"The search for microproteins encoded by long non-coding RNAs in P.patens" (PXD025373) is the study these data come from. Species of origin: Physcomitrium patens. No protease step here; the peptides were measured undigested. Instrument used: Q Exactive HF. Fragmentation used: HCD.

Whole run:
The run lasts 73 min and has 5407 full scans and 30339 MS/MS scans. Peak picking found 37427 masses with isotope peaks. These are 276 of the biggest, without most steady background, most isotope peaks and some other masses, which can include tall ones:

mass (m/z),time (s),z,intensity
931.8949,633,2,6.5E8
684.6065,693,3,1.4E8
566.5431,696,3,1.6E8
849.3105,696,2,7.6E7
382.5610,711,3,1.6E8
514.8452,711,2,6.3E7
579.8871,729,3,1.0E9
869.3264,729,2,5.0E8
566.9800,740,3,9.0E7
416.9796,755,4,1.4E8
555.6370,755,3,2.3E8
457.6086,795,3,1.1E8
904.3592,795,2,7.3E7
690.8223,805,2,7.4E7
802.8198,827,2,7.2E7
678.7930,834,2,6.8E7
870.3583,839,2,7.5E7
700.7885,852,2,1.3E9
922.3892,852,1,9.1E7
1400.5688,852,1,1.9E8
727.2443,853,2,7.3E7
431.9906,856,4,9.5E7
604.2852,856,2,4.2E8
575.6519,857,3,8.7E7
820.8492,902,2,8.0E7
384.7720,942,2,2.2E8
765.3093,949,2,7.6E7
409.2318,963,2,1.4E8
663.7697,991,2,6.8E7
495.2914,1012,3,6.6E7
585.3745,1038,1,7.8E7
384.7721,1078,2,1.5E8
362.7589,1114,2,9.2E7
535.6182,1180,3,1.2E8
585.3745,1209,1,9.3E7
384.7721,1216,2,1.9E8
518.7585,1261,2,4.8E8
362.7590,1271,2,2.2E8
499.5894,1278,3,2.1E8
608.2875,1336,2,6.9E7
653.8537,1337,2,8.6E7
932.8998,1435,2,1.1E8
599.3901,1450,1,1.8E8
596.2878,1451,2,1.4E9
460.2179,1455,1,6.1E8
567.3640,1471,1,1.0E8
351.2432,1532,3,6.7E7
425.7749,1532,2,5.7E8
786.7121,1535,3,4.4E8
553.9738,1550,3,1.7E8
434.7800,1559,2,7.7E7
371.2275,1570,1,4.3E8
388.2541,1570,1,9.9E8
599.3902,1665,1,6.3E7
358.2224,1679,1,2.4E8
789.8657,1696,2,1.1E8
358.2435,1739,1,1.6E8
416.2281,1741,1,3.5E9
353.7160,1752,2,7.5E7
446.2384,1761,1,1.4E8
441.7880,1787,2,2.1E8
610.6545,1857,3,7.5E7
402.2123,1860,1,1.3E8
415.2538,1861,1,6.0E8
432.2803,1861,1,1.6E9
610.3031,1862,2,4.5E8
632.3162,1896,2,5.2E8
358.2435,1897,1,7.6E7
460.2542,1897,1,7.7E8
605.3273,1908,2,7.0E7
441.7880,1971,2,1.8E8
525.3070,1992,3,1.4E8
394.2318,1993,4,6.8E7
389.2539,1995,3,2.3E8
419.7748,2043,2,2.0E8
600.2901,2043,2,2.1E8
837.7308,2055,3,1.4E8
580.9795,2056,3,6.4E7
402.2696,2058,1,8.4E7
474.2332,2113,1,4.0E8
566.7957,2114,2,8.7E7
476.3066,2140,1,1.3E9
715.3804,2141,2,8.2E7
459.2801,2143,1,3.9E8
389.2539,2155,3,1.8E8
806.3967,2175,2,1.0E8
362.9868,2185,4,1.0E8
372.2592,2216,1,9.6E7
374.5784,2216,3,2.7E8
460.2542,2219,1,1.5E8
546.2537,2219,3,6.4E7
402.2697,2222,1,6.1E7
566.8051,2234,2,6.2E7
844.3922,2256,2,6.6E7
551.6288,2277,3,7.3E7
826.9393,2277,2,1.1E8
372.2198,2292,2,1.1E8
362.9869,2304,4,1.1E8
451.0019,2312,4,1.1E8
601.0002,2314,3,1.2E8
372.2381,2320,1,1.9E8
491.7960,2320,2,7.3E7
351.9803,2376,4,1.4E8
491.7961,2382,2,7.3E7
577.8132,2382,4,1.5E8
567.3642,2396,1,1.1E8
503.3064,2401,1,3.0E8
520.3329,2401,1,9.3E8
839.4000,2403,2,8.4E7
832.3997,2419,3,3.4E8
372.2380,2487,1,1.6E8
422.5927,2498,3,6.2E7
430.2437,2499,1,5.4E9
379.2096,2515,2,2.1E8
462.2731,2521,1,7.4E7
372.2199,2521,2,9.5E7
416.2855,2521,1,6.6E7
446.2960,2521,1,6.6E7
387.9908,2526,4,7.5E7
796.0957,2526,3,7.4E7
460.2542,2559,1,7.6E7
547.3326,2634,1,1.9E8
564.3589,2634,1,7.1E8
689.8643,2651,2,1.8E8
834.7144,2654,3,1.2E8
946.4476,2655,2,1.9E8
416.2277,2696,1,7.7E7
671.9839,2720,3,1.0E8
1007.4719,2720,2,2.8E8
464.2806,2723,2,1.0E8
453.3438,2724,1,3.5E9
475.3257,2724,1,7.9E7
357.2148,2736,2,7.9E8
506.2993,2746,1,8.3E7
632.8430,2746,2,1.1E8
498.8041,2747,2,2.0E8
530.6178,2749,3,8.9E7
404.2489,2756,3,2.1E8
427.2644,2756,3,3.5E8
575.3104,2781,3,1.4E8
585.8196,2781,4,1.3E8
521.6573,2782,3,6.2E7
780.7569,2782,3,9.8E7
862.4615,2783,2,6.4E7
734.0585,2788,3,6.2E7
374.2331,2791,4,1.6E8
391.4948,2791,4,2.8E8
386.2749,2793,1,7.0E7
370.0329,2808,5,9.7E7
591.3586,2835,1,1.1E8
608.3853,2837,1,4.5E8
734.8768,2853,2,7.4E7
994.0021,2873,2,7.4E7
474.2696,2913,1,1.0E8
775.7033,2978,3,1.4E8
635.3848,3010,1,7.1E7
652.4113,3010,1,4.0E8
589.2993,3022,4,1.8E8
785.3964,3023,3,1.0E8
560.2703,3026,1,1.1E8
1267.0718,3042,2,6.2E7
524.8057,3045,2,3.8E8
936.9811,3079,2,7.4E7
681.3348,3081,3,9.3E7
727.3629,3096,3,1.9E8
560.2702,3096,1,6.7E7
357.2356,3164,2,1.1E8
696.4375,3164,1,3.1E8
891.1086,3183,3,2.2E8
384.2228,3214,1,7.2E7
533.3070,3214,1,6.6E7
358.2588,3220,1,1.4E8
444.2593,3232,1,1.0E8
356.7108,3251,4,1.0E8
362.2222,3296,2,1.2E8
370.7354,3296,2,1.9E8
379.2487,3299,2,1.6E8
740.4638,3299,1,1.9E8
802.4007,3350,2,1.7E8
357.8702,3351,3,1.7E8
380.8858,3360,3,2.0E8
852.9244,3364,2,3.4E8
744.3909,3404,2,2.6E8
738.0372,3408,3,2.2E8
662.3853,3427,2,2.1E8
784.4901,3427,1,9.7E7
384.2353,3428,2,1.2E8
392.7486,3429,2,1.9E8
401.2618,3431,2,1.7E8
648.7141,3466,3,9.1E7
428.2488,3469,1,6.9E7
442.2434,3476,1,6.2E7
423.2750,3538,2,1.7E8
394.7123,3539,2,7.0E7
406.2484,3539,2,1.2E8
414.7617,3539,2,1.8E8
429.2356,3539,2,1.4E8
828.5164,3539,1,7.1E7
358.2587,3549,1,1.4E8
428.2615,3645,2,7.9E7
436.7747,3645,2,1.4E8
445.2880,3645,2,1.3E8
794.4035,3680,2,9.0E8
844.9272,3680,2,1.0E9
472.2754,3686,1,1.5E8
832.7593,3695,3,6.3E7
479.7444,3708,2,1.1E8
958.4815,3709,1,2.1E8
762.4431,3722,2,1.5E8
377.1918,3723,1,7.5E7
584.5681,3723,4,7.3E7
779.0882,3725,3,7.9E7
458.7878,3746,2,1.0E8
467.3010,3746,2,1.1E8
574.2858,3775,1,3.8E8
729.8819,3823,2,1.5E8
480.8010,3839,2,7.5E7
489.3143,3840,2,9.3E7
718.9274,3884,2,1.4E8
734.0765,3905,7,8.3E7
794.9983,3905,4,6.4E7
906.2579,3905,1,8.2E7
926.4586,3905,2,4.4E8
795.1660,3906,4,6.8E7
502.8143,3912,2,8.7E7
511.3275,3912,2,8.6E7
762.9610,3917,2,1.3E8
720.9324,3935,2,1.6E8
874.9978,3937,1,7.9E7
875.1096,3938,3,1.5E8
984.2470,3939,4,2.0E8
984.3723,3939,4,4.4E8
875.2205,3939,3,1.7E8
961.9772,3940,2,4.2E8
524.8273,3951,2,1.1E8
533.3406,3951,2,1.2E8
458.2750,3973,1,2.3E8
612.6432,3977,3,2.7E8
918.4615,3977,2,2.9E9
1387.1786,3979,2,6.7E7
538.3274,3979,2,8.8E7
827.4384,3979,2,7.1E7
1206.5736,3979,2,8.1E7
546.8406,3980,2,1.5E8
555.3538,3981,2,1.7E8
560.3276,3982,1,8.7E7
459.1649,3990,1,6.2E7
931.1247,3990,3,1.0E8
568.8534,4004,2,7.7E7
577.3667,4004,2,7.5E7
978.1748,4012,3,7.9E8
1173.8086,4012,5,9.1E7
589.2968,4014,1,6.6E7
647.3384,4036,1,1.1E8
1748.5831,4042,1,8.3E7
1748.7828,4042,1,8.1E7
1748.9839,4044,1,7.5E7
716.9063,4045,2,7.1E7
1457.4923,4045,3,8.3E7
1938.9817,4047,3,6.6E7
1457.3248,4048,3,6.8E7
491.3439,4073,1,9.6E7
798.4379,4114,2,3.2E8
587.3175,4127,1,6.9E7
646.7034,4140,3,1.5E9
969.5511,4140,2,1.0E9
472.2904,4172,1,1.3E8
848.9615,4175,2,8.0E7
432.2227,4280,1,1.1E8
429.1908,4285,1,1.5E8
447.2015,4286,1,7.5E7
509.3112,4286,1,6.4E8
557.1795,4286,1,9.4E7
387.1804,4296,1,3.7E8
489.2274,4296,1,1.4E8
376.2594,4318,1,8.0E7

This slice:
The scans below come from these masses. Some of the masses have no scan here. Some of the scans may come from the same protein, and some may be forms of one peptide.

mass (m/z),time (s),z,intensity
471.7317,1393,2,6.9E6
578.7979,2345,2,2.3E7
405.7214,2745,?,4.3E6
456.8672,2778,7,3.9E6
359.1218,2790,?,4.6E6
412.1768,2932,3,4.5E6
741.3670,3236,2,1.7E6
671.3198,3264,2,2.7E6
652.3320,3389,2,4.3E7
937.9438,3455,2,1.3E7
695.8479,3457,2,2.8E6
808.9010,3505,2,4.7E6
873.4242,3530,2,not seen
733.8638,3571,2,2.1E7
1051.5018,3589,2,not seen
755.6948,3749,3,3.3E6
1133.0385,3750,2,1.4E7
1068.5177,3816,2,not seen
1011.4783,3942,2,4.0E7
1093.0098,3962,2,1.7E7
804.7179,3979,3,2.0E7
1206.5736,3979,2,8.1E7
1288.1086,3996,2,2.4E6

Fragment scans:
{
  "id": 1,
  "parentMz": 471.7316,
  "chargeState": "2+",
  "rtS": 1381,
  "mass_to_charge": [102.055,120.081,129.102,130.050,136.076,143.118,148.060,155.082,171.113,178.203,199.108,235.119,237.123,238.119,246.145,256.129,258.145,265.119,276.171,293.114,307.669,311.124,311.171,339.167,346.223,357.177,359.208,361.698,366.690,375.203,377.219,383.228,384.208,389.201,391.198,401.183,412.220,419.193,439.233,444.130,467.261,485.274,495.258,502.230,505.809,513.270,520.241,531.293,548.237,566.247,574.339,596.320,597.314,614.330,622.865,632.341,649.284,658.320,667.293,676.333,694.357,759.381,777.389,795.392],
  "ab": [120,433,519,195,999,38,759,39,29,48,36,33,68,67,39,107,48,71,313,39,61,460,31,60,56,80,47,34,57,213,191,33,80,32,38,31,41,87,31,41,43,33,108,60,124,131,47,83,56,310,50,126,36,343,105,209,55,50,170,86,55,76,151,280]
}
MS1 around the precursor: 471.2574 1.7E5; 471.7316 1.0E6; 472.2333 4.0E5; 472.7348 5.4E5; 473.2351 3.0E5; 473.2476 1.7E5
Likeliest peptide: FKTPGTYE 90%
Peak labels: 148.060 = y1 | 311.124 = y2 | 566.247 = y5 | 667.293 = y6 | 276.171 = b2 | 377.219 = b3 | 531.293 = b5 | 632.341 = b6 | 130.050 = y1-H2O | 293.114 = y2-H2O | 548.237 = y5-H2O | 649.284 = y6-H2O | 359.208 = b3-H2O | 614.330 = b6-H2O | 307.669 = b6-H2O^2 | 777.389 = b7-H2O | 389.201 = b7-H2O^2 | 155.082 = int. PG | 171.113 = int. TP-CO | 199.108 = int. TP | 237.123 = int. TY-CO | 238.119 = int. TPG-H2O | 256.129 = int. TPG | 265.119 = int. TY | 357.177 = int. TPGT | 419.193 = int. PGTY | 102.055 = immonium E | 120.081 = immonium F | 136.076 = immonium Y

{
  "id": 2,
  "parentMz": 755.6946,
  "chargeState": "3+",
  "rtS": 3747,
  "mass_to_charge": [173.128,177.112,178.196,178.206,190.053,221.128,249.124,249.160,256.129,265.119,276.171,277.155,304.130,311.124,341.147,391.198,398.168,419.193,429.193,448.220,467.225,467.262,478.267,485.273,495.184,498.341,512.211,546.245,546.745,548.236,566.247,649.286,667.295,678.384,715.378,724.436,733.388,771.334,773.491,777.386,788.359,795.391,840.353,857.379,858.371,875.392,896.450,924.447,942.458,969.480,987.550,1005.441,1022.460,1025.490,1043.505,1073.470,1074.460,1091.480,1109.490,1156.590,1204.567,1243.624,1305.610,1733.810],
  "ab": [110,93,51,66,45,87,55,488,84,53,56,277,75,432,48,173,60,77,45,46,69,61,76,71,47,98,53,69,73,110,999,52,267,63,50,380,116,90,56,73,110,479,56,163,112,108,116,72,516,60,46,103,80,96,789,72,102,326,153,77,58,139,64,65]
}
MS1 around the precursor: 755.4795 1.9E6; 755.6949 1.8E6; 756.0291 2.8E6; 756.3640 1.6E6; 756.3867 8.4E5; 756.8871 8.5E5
Relative to scan 1, this peptide measures about 1322.61 Da heavier. The peaks in common include scan 1's y2, y5 and y6.
Likeliest peptide: YLNGPNESFSITFKTPGTYE 99%
Peak labels: 311.124 = y2 | 566.247 = y5 | 667.295 = y6 | 795.391 = y7 | 942.458 = y8 | 1043.505 = y9 | 1156.590 = y10 | 1243.624 = y11 | 277.155 = b2 | 391.198 = b3 | 448.220 = b4 | 788.359 = b7 | 875.392 = b8 | 1022.460 = b9 | 1109.490 = b10 | 548.236 = y5-H2O | 649.286 = y6-H2O | 777.386 = y7-H2O | 924.447 = y8-H2O | 1025.490 = y9-H2O | 771.334 = b7-NH3 | 857.379 = b8-H2O | 858.371 = b8-NH3 | 1005.441 = b9-NH3 | 1091.480 = b10-H2O | 1204.567 = b11-H2O | 1305.610 = b12-H2O | 249.160 = a2 | 221.128 = int. TF-CO | 249.124 = int. TF | 256.129 = int. TPG | 265.119 = int. TY | 276.171 = int. FK | 341.147 = int. PNE | 398.168 = int. GPNE | 419.193 = int. PGTY | 478.267 = int. TFKT

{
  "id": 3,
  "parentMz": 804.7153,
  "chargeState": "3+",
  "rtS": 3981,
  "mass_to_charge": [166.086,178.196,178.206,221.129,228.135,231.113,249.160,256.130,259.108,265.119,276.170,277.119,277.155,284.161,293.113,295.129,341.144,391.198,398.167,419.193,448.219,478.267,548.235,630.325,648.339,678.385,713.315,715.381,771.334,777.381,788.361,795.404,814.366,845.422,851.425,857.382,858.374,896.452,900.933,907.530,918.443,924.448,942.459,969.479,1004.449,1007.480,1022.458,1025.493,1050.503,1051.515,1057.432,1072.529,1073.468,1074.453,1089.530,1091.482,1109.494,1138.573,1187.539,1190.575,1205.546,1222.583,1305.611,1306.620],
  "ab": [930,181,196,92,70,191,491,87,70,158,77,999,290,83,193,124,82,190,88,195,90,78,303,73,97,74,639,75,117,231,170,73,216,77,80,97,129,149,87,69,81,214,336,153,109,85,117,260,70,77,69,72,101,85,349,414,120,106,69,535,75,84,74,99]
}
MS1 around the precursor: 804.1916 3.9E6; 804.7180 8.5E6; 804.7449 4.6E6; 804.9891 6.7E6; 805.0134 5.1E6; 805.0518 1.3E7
Against scan 2, the neutral mass is about 147.06 Da heavier. The peaks in common include that scan's b2, b3, b4, b7, b9 and b10. Moved by the same mass: that scan's y5 to 713.315 (y6 here), y6 to 814.366 (y7 here), y7 to 942.459 (y8 here), y8 to 1089.530 (y9 here), y9 to 1190.575 (y10 here).
Likeliest peptide: YLNGPNESFSITFKTPGTYEF 99%
Peak labels: 166.086 = y1 | 295.129 = y2 | 713.315 = y6 | 814.366 = y7 | 942.459 = y8 | 1089.530 = y9 | 1190.575 = y10 | 277.155 = b2 | 391.198 = b3 | 448.219 = b4 | 788.361 = b7 | 1022.458 = b9 | 1109.494 = b10 | 1222.583 = b11 | 277.119 = y2-H2O | 924.448 = y8-H2O | 771.334 = b7-NH3 | 857.382 = b8-H2O | 1004.449 = b9-H2O | 1091.482 = b10-H2O | 1205.546 = b11-NH3 | 1305.611 = b12-H2O | 1050.503 = b19-H2O^2 | 249.160 = a2 | 228.135 = int. LN | 256.130 = int. TPG | 265.119 = int. TY | 276.170 = int. FK | 293.113 = int. YE | 341.144 = int. PNE | 398.167 = int. GPNE | 419.193 = int. PGTY | 478.267 = int. TFKT | 548.235 = int. PGTYE | 1306.620 = b12-H2O M+1

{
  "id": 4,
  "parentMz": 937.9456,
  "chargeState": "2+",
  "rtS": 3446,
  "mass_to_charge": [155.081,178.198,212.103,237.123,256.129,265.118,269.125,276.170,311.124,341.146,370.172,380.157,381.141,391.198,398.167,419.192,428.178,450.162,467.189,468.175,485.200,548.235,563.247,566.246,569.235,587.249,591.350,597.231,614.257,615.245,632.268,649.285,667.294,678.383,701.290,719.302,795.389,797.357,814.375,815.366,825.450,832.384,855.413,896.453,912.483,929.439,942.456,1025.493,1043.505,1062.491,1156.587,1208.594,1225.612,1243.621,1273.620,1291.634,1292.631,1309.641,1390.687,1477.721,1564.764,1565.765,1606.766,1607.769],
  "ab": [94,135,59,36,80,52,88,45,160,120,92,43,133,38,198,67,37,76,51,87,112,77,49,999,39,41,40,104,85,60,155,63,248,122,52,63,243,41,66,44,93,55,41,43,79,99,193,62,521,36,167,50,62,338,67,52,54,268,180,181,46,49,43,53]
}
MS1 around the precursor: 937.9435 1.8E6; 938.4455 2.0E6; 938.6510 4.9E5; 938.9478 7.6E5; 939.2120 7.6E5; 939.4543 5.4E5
Relative to scan 2, this peptide measures about 390.19 Da lighter. The peaks in common include that scan's y2, y5, y6, y7, y8, y9, y10 and y11. Moved by the same mass: scan 2's b7 to 398.167 (b4 here), b8 to 485.200 (b5 here), b9 to 632.268 (b6 here), b10 to 719.302 (b7 here).
Likeliest peptide: GPNESFSITFKTPGTYE 99%
Peak labels: 311.124 = y2 | 566.246 = y5 | 667.294 = y6 | 795.389 = y7 | 942.456 = y8 | 1043.505 = y9 | 1156.587 = y10 | 1243.621 = y11 | 1390.687 = y12 | 1477.721 = y13 | 1606.766 = y14 | 155.081 = b2 | 269.125 = b3 | 398.167 = b4 | 485.200 = b5 | 632.268 = b6 | 719.302 = b7 | 832.384 = b8 | 1208.594 = b11 | 1309.641 = b12 | 1564.764 = b15 | 548.235 = y5-H2O | 649.285 = y6-H2O | 1025.493 = y9-H2O | 1225.612 = y11-H2O | 380.157 = b4-H2O | 381.141 = b4-NH3 | 467.189 = b5-H2O | 468.175 = b5-NH3 | 614.257 = b6-H2O | 615.245 = b6-NH3 | 701.290 = b7-H2O | 814.375 = b8-H2O | 1062.491 = b10-H2O | 1291.634 = b12-H2O | 855.413 = b16-H2O^2 | 370.172 = a4 | 929.439 = p-NH3^2 | 212.103 = int. PN | 237.123 = int. TY-CO | 256.129 = int. TPG | 265.118 = int. TY | 276.170 = int. FK | 341.146 = int. PNE | 419.192 = int. PGTY | 428.178 = int. PNES | 1292.631 = b12-H2O M+1 | 1565.765 = b15 M+1 | 1607.769 = y14 M+1

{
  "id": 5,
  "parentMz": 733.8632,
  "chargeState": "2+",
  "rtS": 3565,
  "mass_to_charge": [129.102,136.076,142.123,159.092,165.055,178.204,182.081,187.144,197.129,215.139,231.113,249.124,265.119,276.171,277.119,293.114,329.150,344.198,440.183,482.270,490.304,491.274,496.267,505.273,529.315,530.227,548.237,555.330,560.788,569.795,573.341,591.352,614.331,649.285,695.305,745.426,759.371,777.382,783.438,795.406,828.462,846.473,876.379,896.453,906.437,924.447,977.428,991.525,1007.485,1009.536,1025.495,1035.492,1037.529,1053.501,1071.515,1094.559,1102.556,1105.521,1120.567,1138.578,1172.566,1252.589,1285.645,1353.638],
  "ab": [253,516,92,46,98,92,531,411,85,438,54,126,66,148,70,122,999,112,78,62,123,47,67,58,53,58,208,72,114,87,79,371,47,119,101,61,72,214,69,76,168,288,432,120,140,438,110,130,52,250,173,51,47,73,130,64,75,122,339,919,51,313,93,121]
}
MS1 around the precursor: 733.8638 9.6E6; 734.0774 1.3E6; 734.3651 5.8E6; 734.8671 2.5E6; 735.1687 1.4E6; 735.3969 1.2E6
Likeliest peptide: ITFKTPGTYEFY 99%
Peak labels: 182.081 = y1 | 329.150 = y2 | 876.379 = y7 | 977.428 = y8 | 1105.521 = y9 | 1252.589 = y10 | 1353.638 = y11 | 215.139 = b2 | 490.304 = b4 | 591.352 = b5 | 745.426 = b7 | 846.473 = b8 | 1009.536 = b9 | 505.273 = b9^2 | 1138.578 = b10 | 569.795 = b10^2 | 1285.645 = b11 | 440.183 = y3-H2O | 197.129 = b2-H2O | 344.198 = b3-H2O | 573.341 = b5-H2O | 828.462 = b8-H2O | 991.525 = b9-H2O | 496.267 = b9-H2O^2 | 1120.567 = b10-H2O | 560.788 = b10-H2O^2 | 187.144 = a2 | 231.113 = int. TF-H2O | 249.124 = int. TF | 265.119 = int. TY | 276.171 = int. FK | 277.119 = int. EF | 293.114 = int. YE | 548.237 = int. PGTYE | 695.305 = int. PGTYEF | 136.076 = immonium Y

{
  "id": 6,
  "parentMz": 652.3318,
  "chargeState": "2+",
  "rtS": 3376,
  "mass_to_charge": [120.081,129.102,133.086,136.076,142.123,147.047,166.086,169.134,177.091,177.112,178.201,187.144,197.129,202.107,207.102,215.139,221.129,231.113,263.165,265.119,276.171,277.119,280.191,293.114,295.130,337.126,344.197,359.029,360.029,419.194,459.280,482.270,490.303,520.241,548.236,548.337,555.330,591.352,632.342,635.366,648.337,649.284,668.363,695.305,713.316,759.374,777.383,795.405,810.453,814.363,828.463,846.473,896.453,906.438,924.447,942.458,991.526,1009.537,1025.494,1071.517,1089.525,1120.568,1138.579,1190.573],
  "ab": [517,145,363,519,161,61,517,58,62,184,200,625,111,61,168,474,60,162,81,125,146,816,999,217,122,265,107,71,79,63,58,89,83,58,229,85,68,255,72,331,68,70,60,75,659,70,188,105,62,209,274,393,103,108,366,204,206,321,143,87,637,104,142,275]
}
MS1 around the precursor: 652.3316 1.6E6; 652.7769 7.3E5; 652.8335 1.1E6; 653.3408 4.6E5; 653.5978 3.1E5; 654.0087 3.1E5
Against scan 5, this peptide measures about 163.06 Da lighter. Recurring here: scan 5's b2, b4, b5, b8, b9 and b10. Shifted by that mass: scan 5's y2 to 166.086 (y1 here), y7 to 713.316 (y6 here), y8 to 814.363 (y7 here), y9 to 942.458 (y8 here), y10 to 1089.525 (y9 here).
Likeliest peptide: ITFKTPGTYEF 99%
Peak labels: 166.086 = y1 | 295.130 = y2 | 713.316 = y6 | 814.363 = y7 | 942.458 = y8 | 1089.525 = y9 | 1190.573 = y10 | 215.139 = b2 | 490.303 = b4 | 591.352 = b5 | 846.473 = b8 | 1009.537 = b9 | 1138.579 = b10 | 277.119 = y2-H2O | 695.305 = y6-H2O | 924.447 = y8-H2O | 1071.517 = y9-H2O | 197.129 = b2-H2O | 344.197 = b3-H2O | 828.463 = b8-H2O | 991.526 = b9-H2O | 1120.568 = b10-H2O | 187.144 = a2 | 265.119 = int. TY | 276.171 = int. FK | 293.114 = int. YE | 419.194 = int. PGTY | 548.236 = int. PGTYE | 120.081 = immonium F | 136.076 = immonium Y

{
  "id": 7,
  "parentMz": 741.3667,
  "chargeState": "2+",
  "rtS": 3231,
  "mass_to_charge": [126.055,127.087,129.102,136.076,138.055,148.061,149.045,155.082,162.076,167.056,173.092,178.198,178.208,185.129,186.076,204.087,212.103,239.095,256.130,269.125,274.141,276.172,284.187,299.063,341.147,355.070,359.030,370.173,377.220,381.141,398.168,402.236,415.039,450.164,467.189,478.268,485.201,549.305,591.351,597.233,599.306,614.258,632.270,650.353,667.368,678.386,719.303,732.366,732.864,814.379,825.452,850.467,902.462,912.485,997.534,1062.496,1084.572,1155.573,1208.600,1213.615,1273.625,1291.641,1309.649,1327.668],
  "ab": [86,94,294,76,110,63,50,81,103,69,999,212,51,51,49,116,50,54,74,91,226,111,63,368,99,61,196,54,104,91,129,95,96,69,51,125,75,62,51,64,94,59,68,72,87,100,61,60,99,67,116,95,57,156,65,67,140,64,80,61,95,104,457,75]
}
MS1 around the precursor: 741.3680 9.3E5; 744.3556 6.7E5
Against scan 4, this peptide measures about 393.16 Da lighter. The peaks in common include that scan's b2, b3, b4, b5, b6, b7, b11 and b12. Moved by the same mass: scan 4's y5 to 173.092 (y2 here), y6 to 274.141 (y3 here), y7 to 402.236 (y4 here), y8 to 549.305 (y5 here), y9 to 650.353 (y6 here).
Likeliest peptide: GPNESFSITFKTPG 99%
Peak labels: 173.092 = y2 | 274.141 = y3 | 402.236 = y4 | 549.305 = y5 | 650.353 = y6 | 850.467 = y8 | 997.534 = y9 | 1084.572 = y10 | 1213.615 = y11 | 1327.668 = y12 | 155.082 = b2 | 269.125 = b3 | 398.168 = b4 | 485.201 = b5 | 632.270 = b6 | 719.303 = b7 | 1208.600 = b11 | 1309.649 = b12 | 256.130 = y3-H2O | 381.141 = b4-NH3 | 467.189 = b5-H2O | 614.258 = b6-H2O | 814.379 = b8-H2O | 1062.496 = b10-H2O | 1291.641 = b12-H2O | 127.087 = a2 | 370.173 = a4 | 732.366 = p-H2O^2 | 732.864 = p-NH3^2 | 212.103 = int. PN | 276.172 = int. FK | 341.147 = int. PNE | 377.220 = int. TFK | 478.268 = int. TFKT

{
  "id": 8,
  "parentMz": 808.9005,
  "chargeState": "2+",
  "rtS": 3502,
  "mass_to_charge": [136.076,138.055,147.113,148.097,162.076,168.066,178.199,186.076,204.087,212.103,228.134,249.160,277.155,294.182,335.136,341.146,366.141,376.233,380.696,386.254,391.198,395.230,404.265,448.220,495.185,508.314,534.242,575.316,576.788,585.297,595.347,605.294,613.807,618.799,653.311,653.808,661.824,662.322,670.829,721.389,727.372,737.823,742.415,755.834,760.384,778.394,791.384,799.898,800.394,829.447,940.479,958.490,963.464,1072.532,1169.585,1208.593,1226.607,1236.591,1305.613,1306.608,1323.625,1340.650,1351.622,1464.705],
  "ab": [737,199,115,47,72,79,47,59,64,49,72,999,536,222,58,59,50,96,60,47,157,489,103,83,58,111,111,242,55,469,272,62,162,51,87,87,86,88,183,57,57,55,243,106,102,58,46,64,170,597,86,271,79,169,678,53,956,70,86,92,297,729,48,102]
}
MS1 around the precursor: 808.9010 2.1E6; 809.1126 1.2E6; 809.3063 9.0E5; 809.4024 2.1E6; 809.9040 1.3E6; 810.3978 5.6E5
Against scan 2, the neutral mass is about 648.28 Da lighter. The peaks in common include that scan's b2, b3 and b4. Moved by the same mass: that scan's y7 to 147.113 (y1 here), y8 to 294.182 (y2 here), y9 to 395.230 (y3 here), y10 to 508.314 (y4 here), y11 to 595.347 (y5 here).
Likeliest peptide: YLNGPNESFSITFK 99%
Peak labels: 147.113 = y1 | 294.182 = y2 | 395.230 = y3 | 508.314 = y4 | 595.347 = y5 | 742.415 = y6 | 829.447 = y7 | 958.490 = y8 | 1072.532 = y9 | 1169.585 = y10 | 585.297 = y10^2 | 1226.607 = y11 | 613.807 = y11^2 | 1340.650 = y12 | 670.829 = y12^2 | 727.372 = y13^2 | 277.155 = b2 | 391.198 = b3 | 448.220 = b4 | 1323.625 = b12 | 940.479 = y8-H2O | 576.788 = y10-NH3^2 | 1208.593 = y11-H2O | 605.294 = y11-NH3^2 | 661.824 = y12-H2O^2 | 662.322 = y12-NH3^2 | 1305.613 = b12-H2O | 1306.608 = b12-NH3 | 249.160 = a2 | 799.898 = p-H2O^2 | 800.394 = p-NH3^2 | 212.103 = int. PN | 228.134 = int. LN | 341.146 = int. PNE | 136.076 = immonium Y

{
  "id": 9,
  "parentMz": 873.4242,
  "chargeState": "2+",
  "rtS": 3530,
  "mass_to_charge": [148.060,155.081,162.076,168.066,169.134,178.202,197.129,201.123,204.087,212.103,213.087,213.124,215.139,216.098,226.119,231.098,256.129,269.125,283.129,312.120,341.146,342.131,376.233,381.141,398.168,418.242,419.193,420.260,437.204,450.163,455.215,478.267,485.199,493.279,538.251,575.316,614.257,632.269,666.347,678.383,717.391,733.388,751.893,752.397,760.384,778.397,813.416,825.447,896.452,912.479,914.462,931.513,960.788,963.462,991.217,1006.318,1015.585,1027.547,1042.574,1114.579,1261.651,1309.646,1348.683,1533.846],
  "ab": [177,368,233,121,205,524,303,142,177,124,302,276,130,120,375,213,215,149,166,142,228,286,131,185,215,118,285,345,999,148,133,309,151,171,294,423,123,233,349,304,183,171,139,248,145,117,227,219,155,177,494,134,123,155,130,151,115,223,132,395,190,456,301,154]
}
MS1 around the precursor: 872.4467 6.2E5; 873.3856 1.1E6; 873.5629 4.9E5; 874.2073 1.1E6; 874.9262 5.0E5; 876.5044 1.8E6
Compared with scan 4, this peptide measures about 129.04 Da lighter. Recurring here: scan 4's b2, b3, b4, b5, b6 and b12. Shifted by that mass: that scan's y5 to 437.204 (y4 here), y6 to 538.251 (y5 here), y7 to 666.347 (y6 here), y8 to 813.416 (y7 here), y9 to 914.462 (y8 here).
Likeliest peptide: GPNESFSITFKTPGTY 99%
Peak labels: 283.129 = y2 | 437.204 = y4 | 538.251 = y5 | 666.347 = y6 | 813.416 = y7 | 914.462 = y8 | 1027.547 = y9 | 1114.579 = y10 | 1261.651 = y11 | 1348.683 = y12 | 155.081 = b2 | 269.125 = b3 | 398.168 = b4 | 485.199 = b5 | 632.269 = b6 | 1309.646 = b12 | 419.193 = y4-H2O | 896.452 = y8-H2O | 381.141 = b4-NH3 | 614.257 = b6-H2O | 197.129 = int. IT-H2O | 201.123 = int. SI | 212.103 = int. PN | 215.139 = int. IT | 256.129 = int. TPG | 341.146 = int. PNE | 478.267 = int. TFKT

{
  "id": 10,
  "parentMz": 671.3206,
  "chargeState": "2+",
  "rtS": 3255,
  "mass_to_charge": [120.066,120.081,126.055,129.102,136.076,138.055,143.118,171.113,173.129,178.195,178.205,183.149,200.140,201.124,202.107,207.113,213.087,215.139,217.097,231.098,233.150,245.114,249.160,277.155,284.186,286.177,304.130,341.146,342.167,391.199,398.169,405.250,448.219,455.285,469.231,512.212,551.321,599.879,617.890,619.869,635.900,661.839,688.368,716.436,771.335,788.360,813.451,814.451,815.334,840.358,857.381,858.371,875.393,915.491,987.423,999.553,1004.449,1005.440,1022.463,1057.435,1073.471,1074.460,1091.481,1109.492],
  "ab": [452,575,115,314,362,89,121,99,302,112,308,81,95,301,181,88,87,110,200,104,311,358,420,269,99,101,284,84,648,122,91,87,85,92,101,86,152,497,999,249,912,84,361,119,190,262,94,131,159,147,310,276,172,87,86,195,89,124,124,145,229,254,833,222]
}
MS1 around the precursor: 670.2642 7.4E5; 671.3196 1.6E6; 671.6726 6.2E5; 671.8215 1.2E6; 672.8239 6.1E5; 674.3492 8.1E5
Relative to scan 8, this peptide measures about 275.16 Da lighter. The peaks in common include that scan's b2, b3 and b4. Moved by the same mass: scan 8's y3 to 120.066 (y1 here), y4 to 233.150 (y2 here).
Likeliest peptide: YLNGPNESFSIT 99%
Peak labels: 120.066 = y1 | 233.150 = y2 | 277.155 = b2 | 391.199 = b3 | 448.219 = b4 | 788.360 = b7 | 875.393 = b8 | 1022.463 = b9 | 1109.492 = b10 | 215.139 = y2-H2O | 771.335 = b7-NH3 | 857.381 = b8-H2O | 858.371 = b8-NH3 | 1004.449 = b9-H2O | 1005.440 = b9-NH3 | 1091.481 = b10-H2O | 249.160 = a2 | 341.146 = int. PNE | 398.169 = int. GPNE | 120.081 = immonium F | 136.076 = immonium Y

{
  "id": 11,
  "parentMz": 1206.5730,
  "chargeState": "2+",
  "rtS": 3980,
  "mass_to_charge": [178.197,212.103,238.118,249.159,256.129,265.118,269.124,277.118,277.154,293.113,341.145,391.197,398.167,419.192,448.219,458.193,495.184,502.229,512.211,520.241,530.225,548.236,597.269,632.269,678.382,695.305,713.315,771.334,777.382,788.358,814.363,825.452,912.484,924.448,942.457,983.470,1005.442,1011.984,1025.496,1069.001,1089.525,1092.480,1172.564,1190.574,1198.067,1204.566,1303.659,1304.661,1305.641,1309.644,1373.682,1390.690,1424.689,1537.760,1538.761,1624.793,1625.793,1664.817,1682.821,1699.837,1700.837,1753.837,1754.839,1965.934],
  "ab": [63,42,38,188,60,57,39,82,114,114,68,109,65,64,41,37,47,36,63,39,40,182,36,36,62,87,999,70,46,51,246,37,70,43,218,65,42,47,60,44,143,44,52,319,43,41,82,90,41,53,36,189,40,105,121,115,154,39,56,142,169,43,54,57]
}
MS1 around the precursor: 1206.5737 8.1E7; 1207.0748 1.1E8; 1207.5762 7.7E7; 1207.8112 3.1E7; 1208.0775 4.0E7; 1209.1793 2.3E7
The same neutral mass as scan 3, at another charge and at about the same time. The peaks in common include that scan's b3, b4, b7, y6, y7, y8, y9 and y10.
Likeliest peptide: YLNGPNESFSITFKTPGTYEF 99%
Peak labels: 458.193 = y3 | 713.315 = y6 | 814.363 = y7 | 942.457 = y8 | 1089.525 = y9 | 1190.574 = y10 | 1303.659 = y11 | 1390.690 = y12 | 1537.760 = y13 | 1624.793 = y14 | 1753.837 = y15 | 277.154 = b2 | 391.197 = b3 | 448.219 = b4 | 788.358 = b7 | 1699.837 = b15 | 277.118 = y2-H2O | 695.305 = y6-H2O | 924.448 = y8-H2O | 1172.564 = y10-H2O | 771.334 = b7-NH3 | 1204.566 = b11-H2O | 1682.821 = b15-NH3 | 249.159 = a2 | 1198.067 = p-NH3^2 | 212.103 = int. PN | 238.118 = int. TPG-H2O | 256.129 = int. TPG | 265.118 = int. TY | 269.124 = int. NGP | 293.113 = int. YE | 341.145 = int. PNE | 398.167 = int. GPNE | 419.192 = int. PGTY | 548.236 = int. PGTYE | 1304.661 = y11 M+1 | 1538.761 = y13 M+1 | 1625.793 = y14 M+1 | 1700.837 = b15 M+1 | 1754.839 = y15 M+1

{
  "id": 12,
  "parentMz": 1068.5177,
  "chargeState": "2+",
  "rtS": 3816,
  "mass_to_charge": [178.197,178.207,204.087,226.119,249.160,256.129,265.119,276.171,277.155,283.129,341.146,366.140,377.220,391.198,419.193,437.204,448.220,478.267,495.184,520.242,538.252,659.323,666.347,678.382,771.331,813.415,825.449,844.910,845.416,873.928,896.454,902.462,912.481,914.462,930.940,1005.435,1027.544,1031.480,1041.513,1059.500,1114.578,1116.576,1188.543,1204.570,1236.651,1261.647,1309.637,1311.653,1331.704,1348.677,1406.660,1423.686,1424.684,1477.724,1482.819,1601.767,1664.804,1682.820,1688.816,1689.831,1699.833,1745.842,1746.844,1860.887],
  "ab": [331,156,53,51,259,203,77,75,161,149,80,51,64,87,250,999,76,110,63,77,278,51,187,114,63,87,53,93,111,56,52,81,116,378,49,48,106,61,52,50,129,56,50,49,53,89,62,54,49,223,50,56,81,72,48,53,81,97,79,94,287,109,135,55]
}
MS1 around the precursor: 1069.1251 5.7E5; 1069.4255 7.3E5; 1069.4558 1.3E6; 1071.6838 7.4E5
Against scan 2, this peptide measures about 129.04 Da lighter. The peaks in common include that scan's b2, b3 and b4. Shifted by that mass: scan 2's y5 to 437.204 (y4 here), y6 to 538.252 (y5 here), y7 to 666.347 (y6 here), y8 to 813.415 (y7 here), y9 to 914.462 (y8 here).
Likeliest peptide: YLNGPNESFSITFKTPGTY 99%
Peak labels: 283.129 = y2 | 437.204 = y4 | 538.252 = y5 | 666.347 = y6 | 813.415 = y7 | 914.462 = y8 | 1027.544 = y9 | 1114.578 = y10 | 1261.647 = y11 | 1348.677 = y12 | 1477.724 = y13 | 1688.816 = y15 | 844.910 = y15^2 | 1745.842 = y16 | 277.155 = b2 | 391.198 = b3 | 448.220 = b4 | 1699.833 = b15 | 265.119 = y2-H2O | 419.193 = y4-H2O | 520.242 = y5-H2O | 896.454 = y8-H2O | 771.331 = b7-NH3 | 1005.435 = b9-NH3 | 1204.570 = b11-H2O | 1682.820 = b15-NH3 | 249.160 = a2 | 256.129 = int. TPG | 276.171 = int. FK | 341.146 = int. PNE | 377.220 = int. TFK | 478.267 = int. TFKT | 845.416 = y15^2 M+1 | 1689.831 = y15 M+1 | 1746.844 = y16 M+1

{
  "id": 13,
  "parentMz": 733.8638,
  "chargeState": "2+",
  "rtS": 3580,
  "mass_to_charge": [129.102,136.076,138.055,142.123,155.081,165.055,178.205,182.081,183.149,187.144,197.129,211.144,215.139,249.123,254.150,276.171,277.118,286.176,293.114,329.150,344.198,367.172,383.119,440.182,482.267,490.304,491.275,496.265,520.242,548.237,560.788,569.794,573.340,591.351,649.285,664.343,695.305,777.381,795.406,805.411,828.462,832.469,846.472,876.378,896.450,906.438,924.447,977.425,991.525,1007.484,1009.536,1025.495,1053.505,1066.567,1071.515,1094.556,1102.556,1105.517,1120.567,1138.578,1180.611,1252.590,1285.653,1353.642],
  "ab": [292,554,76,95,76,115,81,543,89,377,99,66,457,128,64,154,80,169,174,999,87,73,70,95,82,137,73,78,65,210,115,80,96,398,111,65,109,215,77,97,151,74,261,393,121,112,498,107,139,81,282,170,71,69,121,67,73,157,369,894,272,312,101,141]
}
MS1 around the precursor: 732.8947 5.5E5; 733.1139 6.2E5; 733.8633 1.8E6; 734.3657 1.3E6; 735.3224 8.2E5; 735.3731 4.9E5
Same precursor as scan 5 and at about the same time. The peaks in common include scan 5's b11, y1, y2, y7, y8, y9, y10 and y11.
Likeliest peptide: ITFKTPGTYEFY 99%
Peak labels: 182.081 = y1 | 329.150 = y2 | 876.378 = y7 | 977.425 = y8 | 1105.517 = y9 | 1252.590 = y10 | 1353.642 = y11 | 215.139 = b2 | 490.304 = b4 | 591.351 = b5 | 846.472 = b8 | 1009.536 = b9 | 1138.578 = b10 | 569.794 = b10^2 | 1285.653 = b11 | 440.182 = y3-H2O | 197.129 = b2-H2O | 344.198 = b3-H2O | 573.340 = b5-H2O | 828.462 = b8-H2O | 991.525 = b9-H2O | 496.265 = b9-H2O^2 | 1120.567 = b10-H2O | 560.788 = b10-H2O^2 | 187.144 = a2 | 155.081 = int. PG | 249.123 = int. TF | 276.171 = int. FK | 277.118 = int. EF | 293.114 = int. YE | 548.237 = int. PGTYE | 695.305 = int. PGTYEF | 136.076 = immonium Y

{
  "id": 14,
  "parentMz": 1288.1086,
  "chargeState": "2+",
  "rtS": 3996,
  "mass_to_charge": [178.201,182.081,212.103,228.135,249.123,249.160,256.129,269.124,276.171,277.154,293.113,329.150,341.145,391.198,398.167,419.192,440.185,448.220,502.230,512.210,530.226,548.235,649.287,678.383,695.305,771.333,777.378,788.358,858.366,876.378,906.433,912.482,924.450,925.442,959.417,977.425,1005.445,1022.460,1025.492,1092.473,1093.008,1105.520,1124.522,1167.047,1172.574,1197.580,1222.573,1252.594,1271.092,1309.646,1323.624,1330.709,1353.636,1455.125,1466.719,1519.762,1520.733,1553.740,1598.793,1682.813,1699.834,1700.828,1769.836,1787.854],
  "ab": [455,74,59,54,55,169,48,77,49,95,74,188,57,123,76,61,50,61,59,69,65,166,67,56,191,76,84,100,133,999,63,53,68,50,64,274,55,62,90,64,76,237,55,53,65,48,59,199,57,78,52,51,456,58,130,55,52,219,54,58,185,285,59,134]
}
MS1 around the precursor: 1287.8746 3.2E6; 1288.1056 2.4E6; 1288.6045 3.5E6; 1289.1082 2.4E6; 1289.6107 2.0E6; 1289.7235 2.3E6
Relative to scan 11, the neutral mass is about 163.07 Da heavier. Shared peaks include that scan's b2, b3, b4, b7 and b15. Moved by the same mass: scan 11's y6 to 876.378 (y7 here), y7 to 977.425 (y8 here), y8 to 1105.520 (y9 here), y9 to 1252.594 (y10 here), y10 to 1353.636 (y11 here).
Likeliest peptide: YLNGPNESFSITFKTPGTYEFY 99%
Peak labels: 182.081 = y1 | 329.150 = y2 | 876.378 = y7 | 977.425 = y8 | 1105.520 = y9 | 1252.594 = y10 | 1353.636 = y11 | 1466.719 = y12 | 1553.740 = y13 | 777.378 = y13^2 | 1700.828 = y14 | 1787.854 = y15 | 1093.008 = y19^2 | 277.154 = b2 | 391.198 = b3 | 448.220 = b4 | 788.358 = b7 | 1022.460 = b9 | 1222.573 = b11 | 1323.624 = b12 | 1598.793 = b14 | 1699.834 = b15 | 1197.580 = b21^2 | 440.185 = y3-H2O | 959.417 = y8-H2O | 1769.836 = y15-H2O | 771.333 = b7-NH3 | 858.366 = b8-NH3 | 1092.473 = b10-NH3 | 1682.813 = b15-NH3 | 249.160 = a2 | 212.103 = int. PN | 228.135 = int. LN | 249.123 = int. TF | 256.129 = int. TPG | 269.124 = int. NGP | 276.171 = int. FK | 293.113 = int. YE | 341.145 = int. PNE | 398.167 = int. GPNE | 419.192 = int. PGTY | 548.235 = int. PGTYE | 695.305 = int. PGTYEF

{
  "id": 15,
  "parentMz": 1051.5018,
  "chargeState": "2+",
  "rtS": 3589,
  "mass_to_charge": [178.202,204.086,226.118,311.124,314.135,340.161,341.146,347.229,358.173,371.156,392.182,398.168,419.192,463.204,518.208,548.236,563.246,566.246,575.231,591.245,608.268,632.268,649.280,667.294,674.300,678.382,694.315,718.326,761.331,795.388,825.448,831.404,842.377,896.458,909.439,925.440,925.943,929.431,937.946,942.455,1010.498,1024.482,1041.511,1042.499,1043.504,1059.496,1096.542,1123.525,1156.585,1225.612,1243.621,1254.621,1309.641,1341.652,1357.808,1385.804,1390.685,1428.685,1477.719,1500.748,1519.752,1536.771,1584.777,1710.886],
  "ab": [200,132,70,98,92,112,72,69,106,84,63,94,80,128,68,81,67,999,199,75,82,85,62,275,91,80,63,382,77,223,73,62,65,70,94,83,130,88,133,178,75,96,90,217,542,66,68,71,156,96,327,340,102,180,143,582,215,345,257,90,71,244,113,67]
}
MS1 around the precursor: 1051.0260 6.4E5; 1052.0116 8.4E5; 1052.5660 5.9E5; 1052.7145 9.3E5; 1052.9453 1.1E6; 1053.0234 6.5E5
Relative to scan 2, the neutral mass is about 163.07 Da lighter. Shared peaks include that scan's y2, y5, y6, y7, y8, y9, y10 and y11.
Likeliest peptide: LNGPNESFSITFKTPGTYE 90%
Peak labels: 311.124 = y2 | 566.246 = y5 | 667.294 = y6 | 795.388 = y7 | 942.455 = y8 | 1043.504 = y9 | 1156.585 = y10 | 1243.621 = y11 | 1390.685 = y12 | 1477.719 = y13 | 909.439 = y16^2 | 937.946 = y17^2 | 1536.771 = b14 | 896.458 = b17^2 | 548.236 = y5-H2O | 649.280 = y6-H2O | 925.440 = y8-NH3 | 1225.612 = y11-H2O | 929.431 = y17-NH3^2 | 608.268 = b6-NH3 | 694.315 = b7-H2O | 842.377 = b8-NH3 | 1041.511 = b10-H2O | 1519.752 = b14-NH3 | 1042.499 = p-H2O^2 | 341.146 = int. PNE | 398.168 = int. GPNE | 419.192 = int. PGTY

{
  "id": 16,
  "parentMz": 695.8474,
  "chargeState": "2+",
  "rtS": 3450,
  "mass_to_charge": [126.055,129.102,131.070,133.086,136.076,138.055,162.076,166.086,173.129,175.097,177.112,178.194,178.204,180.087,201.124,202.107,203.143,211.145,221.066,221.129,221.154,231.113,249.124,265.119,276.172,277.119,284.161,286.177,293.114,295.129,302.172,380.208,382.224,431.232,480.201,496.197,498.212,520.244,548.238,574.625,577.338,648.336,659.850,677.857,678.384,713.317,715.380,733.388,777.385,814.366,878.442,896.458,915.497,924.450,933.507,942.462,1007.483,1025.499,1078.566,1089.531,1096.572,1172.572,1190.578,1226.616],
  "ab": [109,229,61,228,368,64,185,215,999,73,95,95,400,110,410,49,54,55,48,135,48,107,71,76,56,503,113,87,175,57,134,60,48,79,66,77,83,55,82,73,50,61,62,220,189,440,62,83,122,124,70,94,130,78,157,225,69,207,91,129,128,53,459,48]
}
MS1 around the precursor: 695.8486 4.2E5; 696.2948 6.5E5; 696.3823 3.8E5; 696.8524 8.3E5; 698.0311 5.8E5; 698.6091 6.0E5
Compared with scan 6, this peptide measures about 87.03 Da heavier. Shared peaks include that scan's y1, y2, y6, y7, y8, y9 and y10. Moved by the same mass: scan 6's b2 to 302.172 (b3 here), b4 to 577.338 (b5 here), b5 to 678.384 (b6 here), b8 to 933.507 (b9 here), b9 to 1096.572 (b10 here).
Likeliest peptide: SITFKTPGTYEF 99%
Peak labels: 166.086 = y1 | 295.129 = y2 | 713.317 = y6 | 814.366 = y7 | 942.462 = y8 | 1089.531 = y9 | 1190.578 = y10 | 201.124 = b2 | 302.172 = b3 | 577.338 = b5 | 678.384 = b6 | 933.507 = b9 | 1096.572 = b10 | 277.119 = y2-H2O | 924.450 = y8-H2O | 1172.572 = y10-H2O | 284.161 = b3-H2O | 431.232 = b4-H2O | 915.497 = b9-H2O | 1078.566 = b10-H2O | 173.129 = a2 | 221.129 = int. TF-CO | 231.113 = int. TF-H2O | 249.124 = int. TF | 265.119 = int. TY | 276.172 = int. FK | 293.114 = int. YE | 548.238 = int. PGTYE | 136.076 = immonium Y

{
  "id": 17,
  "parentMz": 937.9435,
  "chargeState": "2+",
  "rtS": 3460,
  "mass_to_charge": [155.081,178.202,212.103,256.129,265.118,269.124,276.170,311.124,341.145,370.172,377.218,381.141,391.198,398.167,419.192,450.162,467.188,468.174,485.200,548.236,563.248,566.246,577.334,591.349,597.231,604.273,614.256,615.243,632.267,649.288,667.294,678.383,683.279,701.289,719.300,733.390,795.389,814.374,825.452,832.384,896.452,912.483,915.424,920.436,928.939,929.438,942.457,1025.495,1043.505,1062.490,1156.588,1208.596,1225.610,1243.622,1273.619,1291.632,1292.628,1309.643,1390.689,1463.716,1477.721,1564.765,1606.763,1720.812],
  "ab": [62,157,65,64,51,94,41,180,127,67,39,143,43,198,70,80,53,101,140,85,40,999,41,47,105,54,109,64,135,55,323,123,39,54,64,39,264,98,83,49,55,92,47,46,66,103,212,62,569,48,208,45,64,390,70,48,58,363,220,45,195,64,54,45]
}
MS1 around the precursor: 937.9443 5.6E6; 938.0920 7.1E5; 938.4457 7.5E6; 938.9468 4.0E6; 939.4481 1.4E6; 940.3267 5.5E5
Same precursor as scan 4 and at about the same time. Recurring here: scan 4's y7, y8, y9, y10, y11, y12, y13 and y14.
Likeliest peptide: GPNESFSITFKTPGTYE 99%
Peak labels: 311.124 = y2 | 566.246 = y5 | 667.294 = y6 | 795.389 = y7 | 942.457 = y8 | 1043.505 = y9 | 1156.588 = y10 | 1243.622 = y11 | 1390.689 = y12 | 1477.721 = y13 | 1606.763 = y14 | 1720.812 = y15 | 155.081 = b2 | 269.124 = b3 | 398.167 = b4 | 485.200 = b5 | 632.267 = b6 | 719.300 = b7 | 832.384 = b8 | 1208.596 = b11 | 1309.643 = b12 | 1463.716 = b14 | 1564.765 = b15 | 548.236 = y5-H2O | 649.288 = y6-H2O | 1025.495 = y9-H2O | 1225.610 = y11-H2O | 381.141 = b4-NH3 | 467.188 = b5-H2O | 468.174 = b5-NH3 | 614.256 = b6-H2O | 615.243 = b6-NH3 | 701.289 = b7-H2O | 814.374 = b8-H2O | 915.424 = b9-H2O | 1062.490 = b10-H2O | 1291.632 = b12-H2O | 370.172 = a4 | 604.273 = a6 | 928.939 = p-H2O^2 | 929.438 = p-NH3^2 | 212.103 = int. PN | 256.129 = int. TPG | 265.118 = int. TY | 276.170 = int. FK | 341.145 = int. PNE | 377.218 = int. TFK | 419.192 = int. PGTY | 1292.628 = b12-H2O M+1

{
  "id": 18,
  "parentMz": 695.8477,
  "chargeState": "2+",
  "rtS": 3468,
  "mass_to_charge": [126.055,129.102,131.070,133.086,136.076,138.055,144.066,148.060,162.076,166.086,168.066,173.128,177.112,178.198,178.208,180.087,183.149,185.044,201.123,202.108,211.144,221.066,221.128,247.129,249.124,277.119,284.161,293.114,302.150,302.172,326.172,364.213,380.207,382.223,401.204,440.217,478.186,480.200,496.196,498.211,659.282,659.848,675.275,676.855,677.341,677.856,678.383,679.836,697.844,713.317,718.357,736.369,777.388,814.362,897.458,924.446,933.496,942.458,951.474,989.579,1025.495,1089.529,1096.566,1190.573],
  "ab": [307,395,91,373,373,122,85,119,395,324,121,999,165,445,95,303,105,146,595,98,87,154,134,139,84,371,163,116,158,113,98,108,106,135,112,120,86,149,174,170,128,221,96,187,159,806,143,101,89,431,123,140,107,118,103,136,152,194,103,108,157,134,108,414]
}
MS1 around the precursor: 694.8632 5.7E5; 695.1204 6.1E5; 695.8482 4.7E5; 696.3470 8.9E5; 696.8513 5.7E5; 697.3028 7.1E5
The same precursor as scan 16 and at about the same time. Recurring here: that scan's b9, b10, y1, y6, y7, y8, y9 and y10.
Likeliest peptide: SITFKTPGTYEF 99%
Peak labels: 166.086 = y1 | 713.317 = y6 | 814.362 = y7 | 942.458 = y8 | 1089.529 = y9 | 1190.573 = y10 | 201.123 = b2 | 302.172 = b3 | 678.383 = b6 | 933.496 = b9 | 1096.566 = b10 | 277.119 = y2-H2O | 924.446 = y8-H2O | 284.161 = b3-H2O | 173.128 = a2 | 136.076 = immonium Y

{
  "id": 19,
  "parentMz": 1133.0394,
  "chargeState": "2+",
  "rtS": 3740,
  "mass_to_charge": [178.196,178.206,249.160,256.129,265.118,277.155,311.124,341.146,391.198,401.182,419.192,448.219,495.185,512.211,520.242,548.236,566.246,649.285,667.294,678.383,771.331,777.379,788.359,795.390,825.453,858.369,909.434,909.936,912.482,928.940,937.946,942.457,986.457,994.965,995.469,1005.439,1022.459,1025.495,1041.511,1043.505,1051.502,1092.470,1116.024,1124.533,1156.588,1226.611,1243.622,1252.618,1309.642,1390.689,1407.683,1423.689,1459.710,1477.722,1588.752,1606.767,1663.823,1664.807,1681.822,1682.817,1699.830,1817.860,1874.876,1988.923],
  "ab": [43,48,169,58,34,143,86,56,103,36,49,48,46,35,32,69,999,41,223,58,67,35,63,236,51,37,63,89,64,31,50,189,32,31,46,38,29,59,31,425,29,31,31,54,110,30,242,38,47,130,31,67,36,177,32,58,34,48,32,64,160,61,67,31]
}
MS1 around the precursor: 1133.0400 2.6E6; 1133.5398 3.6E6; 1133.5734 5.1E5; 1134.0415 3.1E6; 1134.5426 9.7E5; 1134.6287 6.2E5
The same neutral mass as scan 2, at another charge and at about the same time. The peaks in common include scan 2's y2, y5, y6, y7, y8, y9, y10 and y11.
Likeliest peptide: YLNGPNESFSITFKTPGTYE 99%
Peak labels: 311.124 = y2 | 566.246 = y5 | 667.294 = y6 | 795.390 = y7 | 942.457 = y8 | 1043.505 = y9 | 1156.588 = y10 | 1243.622 = y11 | 1390.689 = y12 | 1477.722 = y13 | 1606.767 = y14 | 1817.860 = y16 | 909.434 = y16^2 | 1874.876 = y17 | 937.946 = y17^2 | 1988.923 = y18 | 994.965 = y18^2 | 1051.502 = y19^2 | 277.155 = b2 | 391.198 = b3 | 448.219 = b4 | 788.359 = b7 | 1022.459 = b9 | 1699.830 = b15 | 548.236 = y5-H2O | 649.285 = y6-H2O | 777.379 = y7-H2O | 1025.495 = y9-H2O | 1459.710 = y13-H2O | 1588.752 = y14-H2O | 928.940 = y17-H2O^2 | 986.457 = y18-NH3^2 | 771.331 = b7-NH3 | 858.369 = b8-NH3 | 1005.439 = b9-NH3 | 1092.470 = b10-NH3 | 1681.822 = b15-H2O | 1682.817 = b15-NH3 | 249.160 = a2 | 1124.533 = p-NH3^2 | 256.129 = int. TPG | 265.118 = int. TY | 341.146 = int. PNE | 419.192 = int. PGTY | 909.936 = y16^2 M+1 | 995.469 = y18^2 M+1

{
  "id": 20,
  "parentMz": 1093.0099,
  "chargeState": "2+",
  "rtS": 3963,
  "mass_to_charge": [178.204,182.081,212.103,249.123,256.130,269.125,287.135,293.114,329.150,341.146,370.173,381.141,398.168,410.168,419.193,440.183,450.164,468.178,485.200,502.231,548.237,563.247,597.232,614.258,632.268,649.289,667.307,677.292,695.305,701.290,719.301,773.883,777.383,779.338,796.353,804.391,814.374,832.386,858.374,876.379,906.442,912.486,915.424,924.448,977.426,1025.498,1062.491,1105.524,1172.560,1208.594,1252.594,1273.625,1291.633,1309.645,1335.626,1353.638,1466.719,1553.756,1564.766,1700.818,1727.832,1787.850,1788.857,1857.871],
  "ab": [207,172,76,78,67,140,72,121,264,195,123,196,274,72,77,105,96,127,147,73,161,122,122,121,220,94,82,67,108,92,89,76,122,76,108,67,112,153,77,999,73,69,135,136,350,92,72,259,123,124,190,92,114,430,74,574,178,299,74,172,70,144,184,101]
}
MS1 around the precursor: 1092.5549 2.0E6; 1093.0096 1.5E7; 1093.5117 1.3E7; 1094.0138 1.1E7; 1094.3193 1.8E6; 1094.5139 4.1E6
Relative to scan 4, this peptide measures about 310.13 Da heavier. Shared peaks include that scan's b4, b5, b6, b7, b8, b11, b12 and b15. Shifted by that mass: scan 4's y5 to 876.379 (y7 here), y6 to 977.426 (y8 here), y7 to 1105.524 (y9 here), y8 to 1252.594 (y10 here), y9 to 1353.638 (y11 here).
Likeliest peptide: GPNESFSITFKTPGTYEFY 99%
Peak labels: 182.081 = y1 | 329.150 = y2 | 876.379 = y7 | 977.426 = y8 | 1105.524 = y9 | 1252.594 = y10 | 1353.638 = y11 | 1466.719 = y12 | 1553.756 = y13 | 777.383 = y13^2 | 1700.818 = y14 | 1787.850 = y15 | 269.125 = b3 | 398.168 = b4 | 485.200 = b5 | 632.268 = b6 | 719.301 = b7 | 832.386 = b8 | 1208.594 = b11 | 1309.645 = b12 | 1564.766 = b15 | 1727.832 = b16 | 440.183 = y3-H2O | 858.374 = y7-H2O | 1335.626 = y11-H2O | 381.141 = b4-NH3 | 468.178 = b5-NH3 | 614.258 = b6-H2O | 701.290 = b7-H2O | 814.374 = b8-H2O | 915.424 = b9-H2O | 1062.491 = b10-H2O | 1291.633 = b12-H2O | 773.883 = b15-H2O^2 | 370.173 = a4 | 804.391 = a8 | 212.103 = int. PN | 249.123 = int. TF | 256.130 = int. TPG | 293.114 = int. YE | 341.146 = int. PNE | 419.193 = int. PGTY | 548.237 = int. PGTYE | 695.305 = int. PGTYEF | 1788.857 = y15 M+1

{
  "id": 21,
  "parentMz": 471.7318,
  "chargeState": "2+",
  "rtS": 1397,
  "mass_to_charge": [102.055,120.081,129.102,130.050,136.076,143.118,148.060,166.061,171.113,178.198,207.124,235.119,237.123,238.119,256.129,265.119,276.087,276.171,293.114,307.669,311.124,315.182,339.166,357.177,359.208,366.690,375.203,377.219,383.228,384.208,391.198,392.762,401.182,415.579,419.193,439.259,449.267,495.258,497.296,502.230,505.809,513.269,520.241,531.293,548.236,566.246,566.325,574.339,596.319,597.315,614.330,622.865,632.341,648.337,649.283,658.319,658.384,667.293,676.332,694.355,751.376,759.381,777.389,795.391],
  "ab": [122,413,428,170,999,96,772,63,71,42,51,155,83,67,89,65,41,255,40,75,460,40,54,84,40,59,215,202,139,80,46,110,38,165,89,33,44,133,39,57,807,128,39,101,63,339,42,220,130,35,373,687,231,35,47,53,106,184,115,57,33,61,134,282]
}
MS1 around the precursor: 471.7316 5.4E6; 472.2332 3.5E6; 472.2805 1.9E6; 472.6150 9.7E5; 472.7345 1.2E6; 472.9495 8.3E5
Same precursor as scan 1 and at about the same time. Recurring here: scan 1's b2, b3, b5, b6, y1, y2, y5 and y6.
Likeliest peptide: FKTPGTYE 90%
Peak labels: 148.060 = y1 | 311.124 = y2 | 566.246 = y5 | 667.293 = y6 | 276.171 = b2 | 377.219 = b3 | 531.293 = b5 | 632.341 = b6 | 130.050 = y1-H2O | 293.114 = y2-H2O | 548.236 = y5-H2O | 649.283 = y6-H2O | 359.208 = b3-H2O | 614.330 = b6-H2O | 307.669 = b6-H2O^2 | 777.389 = b7-H2O | 237.123 = int. TY-CO | 238.119 = int. TPG-H2O | 256.129 = int. TPG | 265.119 = int. TY | 357.177 = int. TPGT | 419.193 = int. PGTY | 102.055 = immonium E | 120.081 = immonium F | 136.076 = immonium Y

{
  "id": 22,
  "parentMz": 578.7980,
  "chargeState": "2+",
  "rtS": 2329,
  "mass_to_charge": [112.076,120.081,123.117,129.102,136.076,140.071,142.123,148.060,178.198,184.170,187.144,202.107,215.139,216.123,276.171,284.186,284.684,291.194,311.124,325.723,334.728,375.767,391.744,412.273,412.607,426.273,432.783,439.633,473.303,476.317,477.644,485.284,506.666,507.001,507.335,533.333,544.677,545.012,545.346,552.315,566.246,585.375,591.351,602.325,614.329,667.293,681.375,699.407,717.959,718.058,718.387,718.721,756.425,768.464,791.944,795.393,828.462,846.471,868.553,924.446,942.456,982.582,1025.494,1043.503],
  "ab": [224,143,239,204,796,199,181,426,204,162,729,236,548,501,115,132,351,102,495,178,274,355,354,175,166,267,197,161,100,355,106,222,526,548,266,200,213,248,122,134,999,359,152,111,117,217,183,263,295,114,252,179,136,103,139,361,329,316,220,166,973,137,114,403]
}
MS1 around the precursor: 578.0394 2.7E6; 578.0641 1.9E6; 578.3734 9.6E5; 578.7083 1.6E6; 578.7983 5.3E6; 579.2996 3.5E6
Relative to scan 6, this peptide measures about 147.07 Da lighter. Recurring here: that scan's b2, b5 and b8. Shifted by that mass: that scan's y2 to 148.060 (y1 here), y6 to 566.246 (y5 here), y7 to 667.293 (y6 here), y8 to 795.393 (y7 here), y9 to 942.456 (y8 here).
Likeliest peptide: ITFKTPGTYE 99%
Peak labels: 148.060 = y1 | 311.124 = y2 | 566.246 = y5 | 667.293 = y6 | 795.393 = y7 | 942.456 = y8 | 1043.503 = y9 | 215.139 = b2 | 591.351 = b5 | 846.471 = b8 | 924.446 = y8-H2O | 1025.494 = y9-H2O | 828.462 = b8-H2O | 187.144 = a2 | 276.171 = int. FK | 120.081 = immonium F | 136.076 = immonium Y

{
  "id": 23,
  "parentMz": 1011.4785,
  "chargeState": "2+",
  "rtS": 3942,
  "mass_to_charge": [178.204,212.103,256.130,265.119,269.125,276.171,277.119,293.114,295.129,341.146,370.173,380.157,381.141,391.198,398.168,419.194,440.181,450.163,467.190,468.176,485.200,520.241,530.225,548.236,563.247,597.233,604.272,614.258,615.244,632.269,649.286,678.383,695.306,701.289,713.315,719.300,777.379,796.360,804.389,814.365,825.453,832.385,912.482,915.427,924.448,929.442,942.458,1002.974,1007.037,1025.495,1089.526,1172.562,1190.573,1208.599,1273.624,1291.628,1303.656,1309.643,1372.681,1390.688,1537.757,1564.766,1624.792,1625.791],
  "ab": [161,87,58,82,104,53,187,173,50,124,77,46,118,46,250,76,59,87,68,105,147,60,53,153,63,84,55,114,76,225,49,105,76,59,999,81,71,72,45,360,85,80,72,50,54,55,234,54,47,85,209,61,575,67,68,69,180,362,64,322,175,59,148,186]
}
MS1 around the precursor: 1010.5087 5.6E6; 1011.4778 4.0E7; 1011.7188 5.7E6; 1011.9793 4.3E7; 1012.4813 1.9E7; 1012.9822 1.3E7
Against scan 4, this peptide measures about 147.07 Da heavier. Shared peaks include that scan's b4, b5, b6, b7, b8, b11, b12 and b15. Shifted by that mass: scan 4's y5 to 713.315 (y6 here), y6 to 814.365 (y7 here), y7 to 942.458 (y8 here), y8 to 1089.526 (y9 here), y9 to 1190.573 (y10 here).
Likeliest peptide: GPNESFSITFKTPGTYEF 99%
Peak labels: 295.129 = y2 | 713.315 = y6 | 814.365 = y7 | 942.458 = y8 | 1089.526 = y9 | 1190.573 = y10 | 1303.656 = y11 | 1390.688 = y12 | 1537.757 = y13 | 1624.792 = y14 | 269.125 = b3 | 398.168 = b4 | 485.200 = b5 | 632.269 = b6 | 719.300 = b7 | 832.385 = b8 | 1208.599 = b11 | 1309.643 = b12 | 1564.766 = b15 | 277.119 = y2-H2O | 440.181 = y3-H2O | 695.306 = y6-H2O | 796.360 = y7-H2O | 924.448 = y8-H2O | 1172.562 = y10-H2O | 1372.681 = y12-H2O | 804.389 = y14-NH3^2 | 380.157 = b4-H2O | 381.141 = b4-NH3 | 467.190 = b5-H2O | 468.176 = b5-NH3 | 614.258 = b6-H2O | 615.244 = b6-NH3 | 701.289 = b7-H2O | 915.427 = b9-H2O | 1291.628 = b12-H2O | 370.173 = a4 | 604.272 = a6 | 1002.974 = p-NH3^2 | 212.103 = int. PN | 256.130 = int. TPG | 265.119 = int. TY | 276.171 = int. FK | 293.114 = int. YE | 341.146 = int. PNE | 419.194 = int. PGTY | 548.236 = int. PGTYE | 1625.791 = y14 M+1

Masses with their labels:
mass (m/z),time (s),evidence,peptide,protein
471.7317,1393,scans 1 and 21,FKTPGTYE,PETE
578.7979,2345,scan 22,ITFKTPGTYE,PETE
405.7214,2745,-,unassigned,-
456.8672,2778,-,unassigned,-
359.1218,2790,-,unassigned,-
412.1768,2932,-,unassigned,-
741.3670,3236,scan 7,GPNESFSITFKTPG,PETE
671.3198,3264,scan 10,YLNGPNESFSIT,PETE
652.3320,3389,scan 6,ITFKTPGTYEF,PETE
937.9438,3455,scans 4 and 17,GPNESFSITFKTPGTYE,PETE
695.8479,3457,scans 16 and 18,SITFKTPGTYEF,PETE
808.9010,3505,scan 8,YLNGPNESFSITFK,PETE
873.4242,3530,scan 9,GPNESFSITFKTPGTY,PETE
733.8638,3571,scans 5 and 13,ITFKTPGTYEFY,PETE
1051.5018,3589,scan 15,LNGPNESFSITFKTPGTYE,PETE
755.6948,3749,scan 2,YLNGPNESFSITFKTPGTYE,PETE
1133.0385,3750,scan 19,YLNGPNESFSITFKTPGTYE,PETE
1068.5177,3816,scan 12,YLNGPNESFSITFKTPGTY,PETE
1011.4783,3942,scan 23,GPNESFSITFKTPGTYEF,PETE
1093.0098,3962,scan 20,GPNESFSITFKTPGTYEFY,PETE
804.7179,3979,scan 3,YLNGPNESFSITFKTPGTYEF,PETE
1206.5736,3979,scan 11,YLNGPNESFSITFKTPGTYEF,PETE
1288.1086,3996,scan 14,YLNGPNESFSITFKTPGTYEFY,PETE

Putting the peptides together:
- Scans 1, 2, 3, 4, 5, 6, 7, 8, 9, 10, 11, 12, 13, 14, 15, 16, 17, 18, 19, 20, 21, 22 and 23: 17 peptides of Plastocyanin, chloroplastic (PETE, Q9SXW9). These scans cover residues 131-152 of its 168 residues.